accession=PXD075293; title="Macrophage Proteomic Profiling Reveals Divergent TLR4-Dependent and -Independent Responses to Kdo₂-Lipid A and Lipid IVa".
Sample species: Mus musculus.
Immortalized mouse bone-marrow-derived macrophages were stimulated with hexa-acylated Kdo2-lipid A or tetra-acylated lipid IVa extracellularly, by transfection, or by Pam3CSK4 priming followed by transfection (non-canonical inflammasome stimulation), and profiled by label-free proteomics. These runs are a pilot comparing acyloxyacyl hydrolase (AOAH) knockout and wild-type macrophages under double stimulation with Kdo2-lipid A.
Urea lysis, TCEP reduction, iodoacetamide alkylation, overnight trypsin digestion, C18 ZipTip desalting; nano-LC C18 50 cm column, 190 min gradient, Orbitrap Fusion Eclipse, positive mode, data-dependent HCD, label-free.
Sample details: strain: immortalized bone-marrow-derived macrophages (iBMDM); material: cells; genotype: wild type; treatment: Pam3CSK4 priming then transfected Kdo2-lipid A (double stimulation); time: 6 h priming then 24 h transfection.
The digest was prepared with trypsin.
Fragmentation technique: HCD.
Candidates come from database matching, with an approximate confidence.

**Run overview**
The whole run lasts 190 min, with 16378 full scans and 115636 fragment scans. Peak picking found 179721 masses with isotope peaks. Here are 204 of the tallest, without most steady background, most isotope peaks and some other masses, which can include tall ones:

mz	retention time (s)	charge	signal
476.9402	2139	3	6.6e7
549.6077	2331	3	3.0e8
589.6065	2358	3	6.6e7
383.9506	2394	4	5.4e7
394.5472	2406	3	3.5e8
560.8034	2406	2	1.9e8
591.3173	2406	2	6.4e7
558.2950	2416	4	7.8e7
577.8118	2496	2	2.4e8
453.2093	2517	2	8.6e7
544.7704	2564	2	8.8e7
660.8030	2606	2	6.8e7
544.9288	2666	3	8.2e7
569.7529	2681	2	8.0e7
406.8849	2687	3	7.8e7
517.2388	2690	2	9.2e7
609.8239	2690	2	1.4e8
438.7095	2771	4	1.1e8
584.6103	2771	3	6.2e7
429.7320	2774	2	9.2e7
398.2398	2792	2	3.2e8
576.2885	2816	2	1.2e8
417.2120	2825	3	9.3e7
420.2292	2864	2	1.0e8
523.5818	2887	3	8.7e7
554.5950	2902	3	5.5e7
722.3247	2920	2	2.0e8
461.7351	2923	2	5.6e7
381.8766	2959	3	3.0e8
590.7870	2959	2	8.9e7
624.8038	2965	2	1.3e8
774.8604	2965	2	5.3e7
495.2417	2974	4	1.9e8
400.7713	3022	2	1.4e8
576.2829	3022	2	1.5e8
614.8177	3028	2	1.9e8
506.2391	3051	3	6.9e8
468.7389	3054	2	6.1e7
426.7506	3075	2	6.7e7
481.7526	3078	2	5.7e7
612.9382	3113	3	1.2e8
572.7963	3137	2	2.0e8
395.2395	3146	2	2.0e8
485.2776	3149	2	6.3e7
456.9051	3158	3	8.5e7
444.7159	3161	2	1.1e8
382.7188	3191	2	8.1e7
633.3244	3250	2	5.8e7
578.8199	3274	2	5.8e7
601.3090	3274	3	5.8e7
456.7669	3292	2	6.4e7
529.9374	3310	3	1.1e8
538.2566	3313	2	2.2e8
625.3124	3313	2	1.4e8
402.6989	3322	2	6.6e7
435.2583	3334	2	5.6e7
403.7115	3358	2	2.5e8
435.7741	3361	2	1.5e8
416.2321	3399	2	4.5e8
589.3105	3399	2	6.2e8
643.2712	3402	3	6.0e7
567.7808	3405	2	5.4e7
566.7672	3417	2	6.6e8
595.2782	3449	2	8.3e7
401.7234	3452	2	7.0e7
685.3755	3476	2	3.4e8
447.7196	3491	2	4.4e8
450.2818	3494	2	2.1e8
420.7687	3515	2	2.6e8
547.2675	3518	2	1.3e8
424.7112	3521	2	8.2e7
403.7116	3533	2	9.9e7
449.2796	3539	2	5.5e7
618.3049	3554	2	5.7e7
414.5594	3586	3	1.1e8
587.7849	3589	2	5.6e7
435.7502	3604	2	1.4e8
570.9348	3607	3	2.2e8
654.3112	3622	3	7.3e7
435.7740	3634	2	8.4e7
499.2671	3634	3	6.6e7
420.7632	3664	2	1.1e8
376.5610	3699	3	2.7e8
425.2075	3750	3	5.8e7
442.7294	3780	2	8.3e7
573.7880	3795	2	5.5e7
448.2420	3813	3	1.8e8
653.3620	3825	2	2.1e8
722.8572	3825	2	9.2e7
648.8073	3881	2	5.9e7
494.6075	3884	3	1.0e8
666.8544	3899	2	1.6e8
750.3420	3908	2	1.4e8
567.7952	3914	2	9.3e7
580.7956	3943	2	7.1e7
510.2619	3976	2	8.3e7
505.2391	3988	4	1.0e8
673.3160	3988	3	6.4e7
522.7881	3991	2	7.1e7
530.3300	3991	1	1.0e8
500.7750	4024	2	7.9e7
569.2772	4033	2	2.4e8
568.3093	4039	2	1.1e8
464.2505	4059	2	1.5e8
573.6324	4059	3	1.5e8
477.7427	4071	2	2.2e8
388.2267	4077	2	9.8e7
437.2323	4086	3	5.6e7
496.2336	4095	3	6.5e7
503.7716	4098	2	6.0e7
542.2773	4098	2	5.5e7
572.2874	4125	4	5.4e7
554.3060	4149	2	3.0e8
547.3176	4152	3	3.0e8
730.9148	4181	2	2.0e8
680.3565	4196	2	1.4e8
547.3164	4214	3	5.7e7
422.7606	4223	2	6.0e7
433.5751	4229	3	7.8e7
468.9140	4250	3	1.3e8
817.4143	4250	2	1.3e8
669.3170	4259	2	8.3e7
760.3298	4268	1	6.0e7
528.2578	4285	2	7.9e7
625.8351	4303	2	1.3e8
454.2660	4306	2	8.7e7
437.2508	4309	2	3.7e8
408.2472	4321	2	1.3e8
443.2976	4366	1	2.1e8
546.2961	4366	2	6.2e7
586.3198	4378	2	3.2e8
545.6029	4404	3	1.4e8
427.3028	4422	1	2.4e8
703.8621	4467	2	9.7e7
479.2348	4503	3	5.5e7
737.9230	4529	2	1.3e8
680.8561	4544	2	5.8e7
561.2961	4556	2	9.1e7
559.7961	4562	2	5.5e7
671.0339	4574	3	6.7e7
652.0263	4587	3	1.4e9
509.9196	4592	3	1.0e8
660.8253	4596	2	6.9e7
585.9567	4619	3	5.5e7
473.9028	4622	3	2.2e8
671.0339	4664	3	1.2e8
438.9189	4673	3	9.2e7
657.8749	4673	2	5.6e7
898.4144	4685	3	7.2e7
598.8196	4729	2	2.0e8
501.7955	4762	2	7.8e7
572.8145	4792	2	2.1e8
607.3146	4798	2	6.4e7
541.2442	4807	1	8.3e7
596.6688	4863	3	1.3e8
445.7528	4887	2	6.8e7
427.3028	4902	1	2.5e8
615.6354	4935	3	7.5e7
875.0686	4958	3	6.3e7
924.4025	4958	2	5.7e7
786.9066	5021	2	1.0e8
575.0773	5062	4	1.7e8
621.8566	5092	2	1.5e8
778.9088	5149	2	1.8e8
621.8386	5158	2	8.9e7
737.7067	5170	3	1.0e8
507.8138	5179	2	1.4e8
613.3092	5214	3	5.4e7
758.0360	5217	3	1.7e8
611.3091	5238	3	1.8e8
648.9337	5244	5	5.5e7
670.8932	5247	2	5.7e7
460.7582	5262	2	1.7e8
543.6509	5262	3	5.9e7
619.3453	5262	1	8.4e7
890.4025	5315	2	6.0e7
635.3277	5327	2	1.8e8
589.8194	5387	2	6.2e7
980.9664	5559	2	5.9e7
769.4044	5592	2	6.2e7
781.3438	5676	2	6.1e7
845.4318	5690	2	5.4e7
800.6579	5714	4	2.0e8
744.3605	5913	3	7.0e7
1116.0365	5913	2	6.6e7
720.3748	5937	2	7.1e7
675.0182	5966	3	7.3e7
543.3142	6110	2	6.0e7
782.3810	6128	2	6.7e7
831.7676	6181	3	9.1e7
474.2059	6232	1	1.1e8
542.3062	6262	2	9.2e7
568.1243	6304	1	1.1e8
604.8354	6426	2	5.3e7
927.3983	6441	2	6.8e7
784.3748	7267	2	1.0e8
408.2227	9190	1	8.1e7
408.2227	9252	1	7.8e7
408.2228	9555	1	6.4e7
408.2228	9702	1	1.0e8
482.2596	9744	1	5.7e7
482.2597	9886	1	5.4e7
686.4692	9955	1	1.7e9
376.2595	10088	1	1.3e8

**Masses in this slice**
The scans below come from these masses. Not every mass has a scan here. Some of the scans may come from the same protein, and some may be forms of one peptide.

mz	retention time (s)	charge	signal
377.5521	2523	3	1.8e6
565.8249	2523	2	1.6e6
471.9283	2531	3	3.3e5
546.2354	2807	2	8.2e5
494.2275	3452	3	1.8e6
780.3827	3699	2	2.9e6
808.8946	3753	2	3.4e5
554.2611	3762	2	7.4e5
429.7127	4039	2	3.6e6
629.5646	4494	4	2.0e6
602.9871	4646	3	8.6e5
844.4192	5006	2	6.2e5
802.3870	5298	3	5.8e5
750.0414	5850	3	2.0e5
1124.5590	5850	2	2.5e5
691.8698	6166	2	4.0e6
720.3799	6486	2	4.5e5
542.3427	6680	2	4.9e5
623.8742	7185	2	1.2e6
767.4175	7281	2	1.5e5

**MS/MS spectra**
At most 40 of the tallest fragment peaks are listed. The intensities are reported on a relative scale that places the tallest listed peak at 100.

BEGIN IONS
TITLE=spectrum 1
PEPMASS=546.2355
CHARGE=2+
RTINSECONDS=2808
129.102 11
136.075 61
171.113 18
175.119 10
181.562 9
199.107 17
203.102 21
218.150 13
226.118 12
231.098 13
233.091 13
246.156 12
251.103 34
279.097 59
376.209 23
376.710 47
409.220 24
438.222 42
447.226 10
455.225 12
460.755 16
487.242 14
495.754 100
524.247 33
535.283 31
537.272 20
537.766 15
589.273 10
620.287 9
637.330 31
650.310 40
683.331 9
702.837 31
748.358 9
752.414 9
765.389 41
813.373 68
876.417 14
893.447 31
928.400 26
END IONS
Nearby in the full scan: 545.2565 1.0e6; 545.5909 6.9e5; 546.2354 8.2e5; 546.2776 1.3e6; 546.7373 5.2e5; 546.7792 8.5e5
Call: YDYDSSSVR
Reliability: near certain
Source protein: Protein Niban 2 (Niban2, Q8R1F1)
Marked peaks: y1 175.12, y5 535.28, y6 650.31, y7 813.37, y8 928.40, b2 279.10, a2 251.10, imm. Y 136.08

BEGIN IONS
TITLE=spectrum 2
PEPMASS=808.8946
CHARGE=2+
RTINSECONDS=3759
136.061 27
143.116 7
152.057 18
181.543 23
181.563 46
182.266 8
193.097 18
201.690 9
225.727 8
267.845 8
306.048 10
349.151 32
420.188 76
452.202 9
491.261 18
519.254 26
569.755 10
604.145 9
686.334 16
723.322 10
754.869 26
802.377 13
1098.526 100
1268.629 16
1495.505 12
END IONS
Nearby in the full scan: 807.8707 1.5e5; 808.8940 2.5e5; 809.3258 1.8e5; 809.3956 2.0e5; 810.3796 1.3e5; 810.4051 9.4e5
Call: [Carbamidomethyl]-YQAVPSEVPSEEPK
Reliability: toss-up
Source protein: Eukaryotic translation initiation factor 2A (Eif2a, Q8BJW6), if the peptide is right
Marked peaks: y6 686.33, y10 1098.53, y12 1268.63, b2 349.15, b3 420.19, b4 519.25, a1 193.10, a4 491.26

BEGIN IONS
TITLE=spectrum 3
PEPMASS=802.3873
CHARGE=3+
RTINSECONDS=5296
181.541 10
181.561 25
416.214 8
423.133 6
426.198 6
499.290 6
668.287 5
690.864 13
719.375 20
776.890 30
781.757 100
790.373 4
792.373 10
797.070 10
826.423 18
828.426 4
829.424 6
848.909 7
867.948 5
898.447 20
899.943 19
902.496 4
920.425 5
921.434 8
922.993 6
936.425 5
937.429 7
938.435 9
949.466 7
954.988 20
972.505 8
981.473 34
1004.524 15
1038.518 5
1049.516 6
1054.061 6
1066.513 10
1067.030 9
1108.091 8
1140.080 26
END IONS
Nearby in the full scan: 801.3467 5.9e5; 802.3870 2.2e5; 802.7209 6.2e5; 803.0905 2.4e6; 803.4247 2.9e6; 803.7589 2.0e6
Call: GSEGLYM[Oxidation]VN[Deamidated]GPPHFTESTVLPR
Reliability: very likely
Source protein: Eukaryotic translation initiation factor 2A (Eif2a, Q8BJW6)
Marked peaks: y8 902.50, y12++ 690.86, y13++ 719.38, y14++ 776.89, y15++ 826.42, y16++ 899.94, y17++ 981.47, y19++ 1066.51, y16-CH4SO++ 867.95, b5-H2O 426.20

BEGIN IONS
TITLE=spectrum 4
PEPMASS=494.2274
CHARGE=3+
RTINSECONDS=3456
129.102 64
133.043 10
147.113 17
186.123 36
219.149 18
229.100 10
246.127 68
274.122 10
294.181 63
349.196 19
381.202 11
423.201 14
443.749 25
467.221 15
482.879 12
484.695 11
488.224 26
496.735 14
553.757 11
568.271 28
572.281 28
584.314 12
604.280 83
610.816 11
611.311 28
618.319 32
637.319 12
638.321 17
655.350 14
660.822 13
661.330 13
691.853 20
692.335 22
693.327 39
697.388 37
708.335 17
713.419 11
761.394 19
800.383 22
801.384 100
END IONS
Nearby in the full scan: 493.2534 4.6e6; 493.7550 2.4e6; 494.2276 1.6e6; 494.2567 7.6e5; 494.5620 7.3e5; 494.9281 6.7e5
Call: C[Carbamidomethyl]LTNFHGM[Oxidation]DLTR
Reliability: near certain
Source protein: Small ribosomal subunit protein eS1 (Rps3a, P97351)
Marked peaks: y6 708.34, y7++ 423.20, y8++ 496.74, y9++ 553.76, y10++ 604.28, y11++ 660.82, b2 274.12, y3-H2O++ 186.12, y10-CH4SO++ 572.28, a1 133.04, a2 246.13, prec-H2O+++ 488.22

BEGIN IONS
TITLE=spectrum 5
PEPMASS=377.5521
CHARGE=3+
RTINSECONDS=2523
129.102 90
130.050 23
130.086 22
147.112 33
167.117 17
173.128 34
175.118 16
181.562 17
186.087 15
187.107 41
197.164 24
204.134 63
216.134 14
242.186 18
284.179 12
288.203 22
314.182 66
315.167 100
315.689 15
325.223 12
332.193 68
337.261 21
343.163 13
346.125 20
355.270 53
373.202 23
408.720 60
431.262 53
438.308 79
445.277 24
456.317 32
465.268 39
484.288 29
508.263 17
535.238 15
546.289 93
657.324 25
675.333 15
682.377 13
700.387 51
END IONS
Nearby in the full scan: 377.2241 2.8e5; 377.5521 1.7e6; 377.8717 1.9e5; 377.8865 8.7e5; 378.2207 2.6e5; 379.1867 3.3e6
Call: KLITEDVQGK
Reliability: near certain
Source protein: Small ribosomal subunit protein eS1 (Rps3a, P97351)
Marked peaks: y1 147.11, y2 204.13, y3 332.19, y4 431.26, y4++ 216.13, y5 546.29, y6 675.33, b2 242.19, b3 355.27, b4 456.32, b6 700.39, y1-H2O 129.10, y1-NH3 130.09, y2-NH3 187.11, y3-H2O 314.18, y3-NH3 315.17, y6-H2O 657.32, b3-H2O 337.26, b4-H2O 438.31, b5-H2O++ 284.18, b6-H2O 682.38, int. QG 186.09, int. DVQ 343.16, int. TED 346.13

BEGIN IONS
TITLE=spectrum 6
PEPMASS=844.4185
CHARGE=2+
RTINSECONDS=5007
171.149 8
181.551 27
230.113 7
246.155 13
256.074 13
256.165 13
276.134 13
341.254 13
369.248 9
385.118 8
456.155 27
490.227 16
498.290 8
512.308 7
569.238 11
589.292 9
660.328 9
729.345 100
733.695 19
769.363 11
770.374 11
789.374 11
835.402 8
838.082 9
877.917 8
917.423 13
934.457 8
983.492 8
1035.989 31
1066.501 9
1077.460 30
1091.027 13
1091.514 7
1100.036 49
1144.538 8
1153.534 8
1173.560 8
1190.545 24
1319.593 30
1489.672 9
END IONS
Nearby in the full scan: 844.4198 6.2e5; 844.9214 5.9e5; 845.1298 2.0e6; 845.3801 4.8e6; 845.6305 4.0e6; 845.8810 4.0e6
Call: VVGIELC[Carbamidomethyl]QEAVEDAR
Reliability: near certain
Source protein: tRNA (uracil-5-)-methyltransferase homolog A (Trmt2a, Q8BNV1)
Marked peaks: y2 246.16, y4 490.23, y5 589.29, y6 660.33, y7 789.37, y8 917.42, y9 1077.46, y10 1190.55, y11 1319.59, b3 256.17, b4 369.25, b5 498.29, a2 171.15, a4 341.25

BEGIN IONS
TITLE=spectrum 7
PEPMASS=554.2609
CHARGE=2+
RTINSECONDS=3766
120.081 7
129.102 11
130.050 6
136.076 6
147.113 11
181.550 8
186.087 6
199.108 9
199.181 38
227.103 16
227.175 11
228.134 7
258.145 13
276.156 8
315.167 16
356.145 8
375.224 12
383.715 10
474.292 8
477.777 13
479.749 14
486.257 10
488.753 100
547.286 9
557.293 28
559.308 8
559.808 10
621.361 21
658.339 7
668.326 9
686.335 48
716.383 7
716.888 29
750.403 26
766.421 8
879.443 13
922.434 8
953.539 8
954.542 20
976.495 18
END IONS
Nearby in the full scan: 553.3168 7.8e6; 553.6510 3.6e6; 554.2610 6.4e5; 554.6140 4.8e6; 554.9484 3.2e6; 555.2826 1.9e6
Call: GQM[Oxidation]EVWDVK
Reliability: very likely
Source protein: Eukaryotic translation initiation factor 2A (Eif2a, Q8BJW6)
Marked peaks: y1 147.11, y4 547.29, y7 922.43, b2 186.09, y1-H2O 129.10, y5-NH3++ 315.17
Apparently also in the isolation window: KVEEAEPEEFVVEK [z=3] - y2 276.16, y3 375.22, y4 474.29, b4 486.26, b5 557.29, y5 621.36, b6 686.34, y6 750.40, y7 879.44, y8 976.50

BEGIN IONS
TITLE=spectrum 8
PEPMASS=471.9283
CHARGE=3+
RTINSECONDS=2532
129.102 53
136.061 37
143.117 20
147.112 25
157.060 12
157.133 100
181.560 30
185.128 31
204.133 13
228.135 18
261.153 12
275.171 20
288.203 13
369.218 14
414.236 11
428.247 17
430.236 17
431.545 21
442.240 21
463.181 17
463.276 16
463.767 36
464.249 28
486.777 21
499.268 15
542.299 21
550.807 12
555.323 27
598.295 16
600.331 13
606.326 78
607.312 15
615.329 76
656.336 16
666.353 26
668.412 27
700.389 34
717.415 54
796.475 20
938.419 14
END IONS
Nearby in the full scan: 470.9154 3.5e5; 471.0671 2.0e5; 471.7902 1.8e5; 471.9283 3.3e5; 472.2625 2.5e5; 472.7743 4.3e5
Call: AIEQLK[Carbamidomethyl]EQAAAGK
Reliability: likely
Source protein: Eukaryotic translation initiation factor 2A (Eif2a, Q8BJW6), if the peptide is right
Marked peaks: y1 147.11, y2 204.13, y3 275.17, y8++ 430.24, y9++ 486.78, y10++ 550.81, y11++ 615.33, b2 185.13, b8++ 499.27, y1-H2O 129.10, y7-H2O 656.34, y10-NH3++ 542.30, y11-H2O++ 606.33, a2 157.13, int. LK[Carbamidomethyl]E 428.25

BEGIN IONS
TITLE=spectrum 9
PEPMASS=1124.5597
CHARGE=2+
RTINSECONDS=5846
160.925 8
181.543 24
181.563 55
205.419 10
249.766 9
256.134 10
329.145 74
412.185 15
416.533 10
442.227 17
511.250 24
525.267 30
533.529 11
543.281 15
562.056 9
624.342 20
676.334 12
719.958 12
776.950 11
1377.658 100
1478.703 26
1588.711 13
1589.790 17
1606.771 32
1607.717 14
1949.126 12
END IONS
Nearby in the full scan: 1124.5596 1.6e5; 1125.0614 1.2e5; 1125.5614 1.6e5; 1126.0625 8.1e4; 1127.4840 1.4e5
Call: NDVITVQTPAFAESVTEGDVR
Reliability: very likely
Source protein: Dihydrolipoyllysine-residue succinyltransferase component of 2-oxoglutarate dehydrogenase complex, mitochondrial (Dlst, Q9D2G2)
Marked peaks: y6 676.33, y13 1377.66, y14 1478.70, y15 1606.77, b3 329.15, b4 442.23, b5 543.28, b5-H2O 525.27, b6-H2O 624.34

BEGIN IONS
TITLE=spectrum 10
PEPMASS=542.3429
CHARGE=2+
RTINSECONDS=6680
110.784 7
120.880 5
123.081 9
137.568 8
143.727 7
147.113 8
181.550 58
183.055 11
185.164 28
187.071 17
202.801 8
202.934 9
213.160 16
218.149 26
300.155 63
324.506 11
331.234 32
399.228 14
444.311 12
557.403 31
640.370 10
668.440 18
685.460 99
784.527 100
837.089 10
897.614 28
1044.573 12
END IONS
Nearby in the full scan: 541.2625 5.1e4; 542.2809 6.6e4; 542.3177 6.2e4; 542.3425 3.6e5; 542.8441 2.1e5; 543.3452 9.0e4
Call: ADIVQLLLAK
Reliability: near certain
Source protein: Osteoclast-stimulating factor 1 (Ostf1, Q62422)
Marked peaks: y1 147.11, y2 218.15, y3 331.23, y4 444.31, y5 557.40, y6 685.46, y7 784.53, y8 897.61, b2 187.07, b3 300.16, b4 399.23, b6 640.37, y6-NH3 668.44, int. IV-CO 185.16, int. IV 213.16

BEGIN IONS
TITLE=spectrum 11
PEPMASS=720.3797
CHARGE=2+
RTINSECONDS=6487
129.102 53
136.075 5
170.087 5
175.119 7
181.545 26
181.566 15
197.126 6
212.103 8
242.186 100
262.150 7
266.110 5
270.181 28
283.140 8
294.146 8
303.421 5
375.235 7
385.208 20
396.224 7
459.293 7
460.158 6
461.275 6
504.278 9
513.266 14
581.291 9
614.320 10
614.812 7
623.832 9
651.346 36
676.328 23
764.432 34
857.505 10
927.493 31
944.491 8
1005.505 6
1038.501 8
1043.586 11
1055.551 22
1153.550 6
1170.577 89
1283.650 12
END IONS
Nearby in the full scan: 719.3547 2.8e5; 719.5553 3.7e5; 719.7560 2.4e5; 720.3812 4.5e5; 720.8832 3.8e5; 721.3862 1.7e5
Call: [Carbamidomethyl]-VLDQYIFELSR
Reliability: likely
Source protein: Vitamin D-binding protein (GC, Q3MHN5, Bos taurus), a common contaminant, if the peptide is right
Marked peaks: y1 175.12, y2 262.15, y3 375.24, y4 504.28, y5 651.35, y6 764.43, y7 927.49, y8 1055.55, y9 1170.58, b2 270.18, b3 385.21, b4 513.27, b5 676.33, y9-NH3 1153.55, a1 129.10, a2 242.19, imm. Y 136.08

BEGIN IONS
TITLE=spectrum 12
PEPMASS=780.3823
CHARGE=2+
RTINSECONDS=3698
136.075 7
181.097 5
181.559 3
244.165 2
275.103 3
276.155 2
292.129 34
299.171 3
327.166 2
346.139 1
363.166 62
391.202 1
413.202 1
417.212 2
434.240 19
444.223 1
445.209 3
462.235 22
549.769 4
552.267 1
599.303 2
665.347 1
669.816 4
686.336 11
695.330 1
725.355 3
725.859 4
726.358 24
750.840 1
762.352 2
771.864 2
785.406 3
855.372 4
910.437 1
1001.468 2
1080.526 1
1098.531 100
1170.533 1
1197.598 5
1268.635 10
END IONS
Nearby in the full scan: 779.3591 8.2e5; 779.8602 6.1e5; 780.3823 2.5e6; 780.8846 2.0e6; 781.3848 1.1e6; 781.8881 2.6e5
Call: YQAVPSEVPSEEPK
Reliability: near certain
Source protein: Eukaryotic translation initiation factor 2A (Eif2a, Q8BJW6)
Marked peaks: y2 244.17, y6 686.34, y7 785.41, y10 1098.53, y10++ 549.77, y11 1197.60, y11++ 599.30, y12 1268.64, b2 292.13, b3 363.17, b4 462.24, y10-H2O 1080.53, b2-NH3 275.10, b3-NH3 346.14, b4-H2O 444.22, b4-NH3 445.21, b11-NH3 1170.53, a4 434.24, prec-NH3++ 771.86, int. QAV 299.17, int. VPSE 413.20, imm. Y 136.08

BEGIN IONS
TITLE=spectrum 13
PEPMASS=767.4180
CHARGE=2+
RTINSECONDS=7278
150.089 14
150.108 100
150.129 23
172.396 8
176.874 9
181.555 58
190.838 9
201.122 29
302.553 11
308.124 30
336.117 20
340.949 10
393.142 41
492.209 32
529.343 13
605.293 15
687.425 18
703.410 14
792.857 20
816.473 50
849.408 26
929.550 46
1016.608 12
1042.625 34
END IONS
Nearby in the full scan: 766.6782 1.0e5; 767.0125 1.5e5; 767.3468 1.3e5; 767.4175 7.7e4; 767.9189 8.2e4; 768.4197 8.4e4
Call: [Carbamidomethyl]-DYGVLLESAGIALR
Reliability: toss-up
Competing matches: D[Carbamidomethyl]YGVLLESAGIALR (long shot)
These differ only in where the modification sits.
Source protein: Thioredoxin-dependent peroxide reductase, mitochondrial (Prdx3, P20108), if the peptide is right
Marked peaks (top candidate): y5 529.34, y7 687.43, y8 816.47, y9 929.55, y10 1042.63, b2 336.12, b3 393.14, b4 492.21, b5 605.29, a2 308.12

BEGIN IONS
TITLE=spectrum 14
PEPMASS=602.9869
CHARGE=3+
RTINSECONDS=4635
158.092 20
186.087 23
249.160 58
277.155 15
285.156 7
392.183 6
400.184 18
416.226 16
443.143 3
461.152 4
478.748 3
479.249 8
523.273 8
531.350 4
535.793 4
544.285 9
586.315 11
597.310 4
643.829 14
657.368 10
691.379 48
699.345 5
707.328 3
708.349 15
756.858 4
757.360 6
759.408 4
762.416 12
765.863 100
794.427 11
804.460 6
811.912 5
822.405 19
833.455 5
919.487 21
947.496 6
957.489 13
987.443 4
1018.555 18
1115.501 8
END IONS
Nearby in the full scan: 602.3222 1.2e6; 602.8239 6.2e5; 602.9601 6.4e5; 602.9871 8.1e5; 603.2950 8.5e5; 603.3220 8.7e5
Call: KLALDM[Oxidation]ATNAAC[Carbamidomethyl]ASLLK
Reliability: very likely
Source protein: Osteoclast-stimulating factor 1 (Ostf1, Q62422)
Marked peaks: y5 531.35, y6 691.38, y7 762.42, y8 833.46, y9 947.50, b7 759.41, b10++ 523.27, b9-H2O++ 478.75, b15-NH3++ 765.86, b16-NH3++ 822.41, prec-NH3+++ 597.31, int. NA-CO 158.09, int. NA 186.09
Apparently also in the isolation window: YLDEDTIYHLQPSGR [z=3] - b2 277.16, b3 392.18, y4 416.23, y5 544.29, y6 657.37, y7 794.43, y8 957.49

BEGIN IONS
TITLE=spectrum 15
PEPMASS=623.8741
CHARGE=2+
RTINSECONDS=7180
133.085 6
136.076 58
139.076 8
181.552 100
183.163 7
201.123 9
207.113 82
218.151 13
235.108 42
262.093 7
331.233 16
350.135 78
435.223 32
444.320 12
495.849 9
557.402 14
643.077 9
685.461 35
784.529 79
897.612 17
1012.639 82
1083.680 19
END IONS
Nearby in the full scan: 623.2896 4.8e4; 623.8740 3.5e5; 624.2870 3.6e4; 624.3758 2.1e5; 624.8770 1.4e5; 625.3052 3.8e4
Relative to scan 10, the neutral mass is about 163.06 Da heavier. Shared peaks include scan 10's y2, y3, y4, y5, y6, y7 and y8. Moved by the same mass: that scan's b2 to 350.14 (b3 here).
Call: YADIVQLLLAK
Reliability: near certain
Source protein: Osteoclast-stimulating factor 1 (Ostf1, Q62422)
Marked peaks: y2 218.15, y3 331.23, y4 444.32, y5 557.40, y6 685.46, y7 784.53, y8 897.61, y9 1012.64, y10 1083.68, b2 235.11, b3 350.14, y2-NH3 201.12, a2 207.11, imm. Y 136.08

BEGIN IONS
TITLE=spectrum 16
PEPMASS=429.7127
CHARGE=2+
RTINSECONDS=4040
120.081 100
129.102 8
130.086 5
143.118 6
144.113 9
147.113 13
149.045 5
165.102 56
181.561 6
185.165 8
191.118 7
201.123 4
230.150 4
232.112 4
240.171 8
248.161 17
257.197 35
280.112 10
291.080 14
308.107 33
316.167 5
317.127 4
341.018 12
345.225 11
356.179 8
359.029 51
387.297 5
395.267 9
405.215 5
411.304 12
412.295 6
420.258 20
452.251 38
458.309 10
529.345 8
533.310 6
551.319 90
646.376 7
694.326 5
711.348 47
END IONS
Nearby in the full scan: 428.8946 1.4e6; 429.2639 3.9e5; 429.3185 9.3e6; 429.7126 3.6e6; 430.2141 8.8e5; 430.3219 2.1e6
Call: FC[Carbamidomethyl]VGFTK
Reliability: near certain
Source protein: Small ribosomal subunit protein eS1 (Rps3a, P97351)
Marked peaks: y1 147.11, y2 248.16, y4 452.25, y5 551.32, y6 711.35, y6++ 356.18, b2 308.11, y1-H2O 129.10, y1-NH3 130.09, y2-H2O 230.15, y5-H2O 533.31, y6-NH3 694.33, a2 280.11, int. C[Carbamidomethyl]VG 317.13, int. VGFT 405.22, imm. F 120.08

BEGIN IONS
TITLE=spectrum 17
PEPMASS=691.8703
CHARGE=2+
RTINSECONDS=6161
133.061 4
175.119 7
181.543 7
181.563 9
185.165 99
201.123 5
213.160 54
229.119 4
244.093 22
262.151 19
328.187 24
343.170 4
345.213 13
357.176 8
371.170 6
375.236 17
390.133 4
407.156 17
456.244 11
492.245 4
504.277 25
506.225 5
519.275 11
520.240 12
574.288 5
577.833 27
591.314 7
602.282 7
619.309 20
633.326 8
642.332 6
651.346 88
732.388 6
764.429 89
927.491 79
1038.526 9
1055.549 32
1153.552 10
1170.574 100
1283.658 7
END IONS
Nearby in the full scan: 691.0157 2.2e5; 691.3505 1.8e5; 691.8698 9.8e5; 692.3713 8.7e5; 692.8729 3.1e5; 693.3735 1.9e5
Call: VLDQYIFELSR
Reliability: near certain
Source protein: Vitamin D-binding protein (GC, Q3MHN5, Bos taurus), a common contaminant
Marked peaks: y1 175.12, y2 262.15, y3 375.24, y4 504.28, y5 651.35, y6 764.43, y7 927.49, y8 1055.55, y9 1170.57, y10 1283.66, y10++ 642.33, b2 213.16, b3 328.19, b4 456.24, b5 619.31, b6 732.39, y8-NH3 1038.53, y8-H2O++ 519.28, y9-NH3 1153.55, b5-NH3 602.28, a2 185.17, a5 591.31, int. LS 201.12, int. LD 229.12, int. DQ 244.09, int. LDQ 357.18, int. DQY 407.16, int. LDQY 520.24

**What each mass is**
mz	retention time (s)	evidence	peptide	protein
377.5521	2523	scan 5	KLITEDVQGK	Rps3a
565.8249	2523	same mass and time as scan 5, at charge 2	KLITEDVQGK	Rps3a
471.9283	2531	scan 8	AIEQLK[Carbamidomethyl]EQAAAGK (uncertain)	Eif2a, if the peptide is right
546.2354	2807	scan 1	YDYDSSSVR	Niban2
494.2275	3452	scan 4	C[Carbamidomethyl]LTNFHGM[Oxidation]DLTR	Rps3a
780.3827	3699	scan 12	YQAVPSEVPSEEPK	Eif2a
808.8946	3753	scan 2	[Carbamidomethyl]-YQAVPSEVPSEEPK (only a guess)	Eif2a, if the peptide is right
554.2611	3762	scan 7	GQM[Oxidation]EVWDVK	Eif2a
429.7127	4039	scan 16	FC[Carbamidomethyl]VGFTK	Rps3a
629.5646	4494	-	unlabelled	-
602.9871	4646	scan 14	KLALDM[Oxidation]ATNAAC[Carbamidomethyl]ASLLK	Ostf1
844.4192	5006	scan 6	VVGIELC[Carbamidomethyl]QEAVEDAR	Trmt2a
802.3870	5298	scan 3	GSEGLYM[Oxidation]VN[Deamidated]GPPHFTESTVLPR	Eif2a
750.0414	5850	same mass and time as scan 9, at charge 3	NDVITVQTPAFAESVTEGDVR	Dlst
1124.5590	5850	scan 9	NDVITVQTPAFAESVTEGDVR	Dlst
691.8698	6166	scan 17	VLDQYIFELSR	GC of Bos taurus, a contaminant
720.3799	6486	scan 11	[Carbamidomethyl]-VLDQYIFELSR (uncertain)	GC of Bos taurus, a contaminant, if the peptide is right
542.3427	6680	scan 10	ADIVQLLLAK	Ostf1
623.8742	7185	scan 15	YADIVQLLLAK	Ostf1
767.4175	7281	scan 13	[Carbamidomethyl]-DYGVLLESAGIALR (uncertain)	Prdx3, if the peptide is right

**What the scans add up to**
- Scans 3, 7 and 12: 3 peptides of Eukaryotic translation initiation factor 2A (Eif2a, Q8BJW6). These scans cover residues 12-33, 339-347 and 428-441 of its 581 residues. Scans 2 and 8 may belong here too.
- Scans 4, 5 and 16: 3 peptides of Small ribosomal subunit protein eS1 (Rps3a, P97351). These scans cover residues 85-94, 96-107 and 138-144 of its 264 residues.
- Scans 10, 14 and 15: 3 peptides of Osteoclast-stimulating factor 1 (Ostf1, Q62422). These scans cover residues 152-162 and 174-190 of its 215 residues.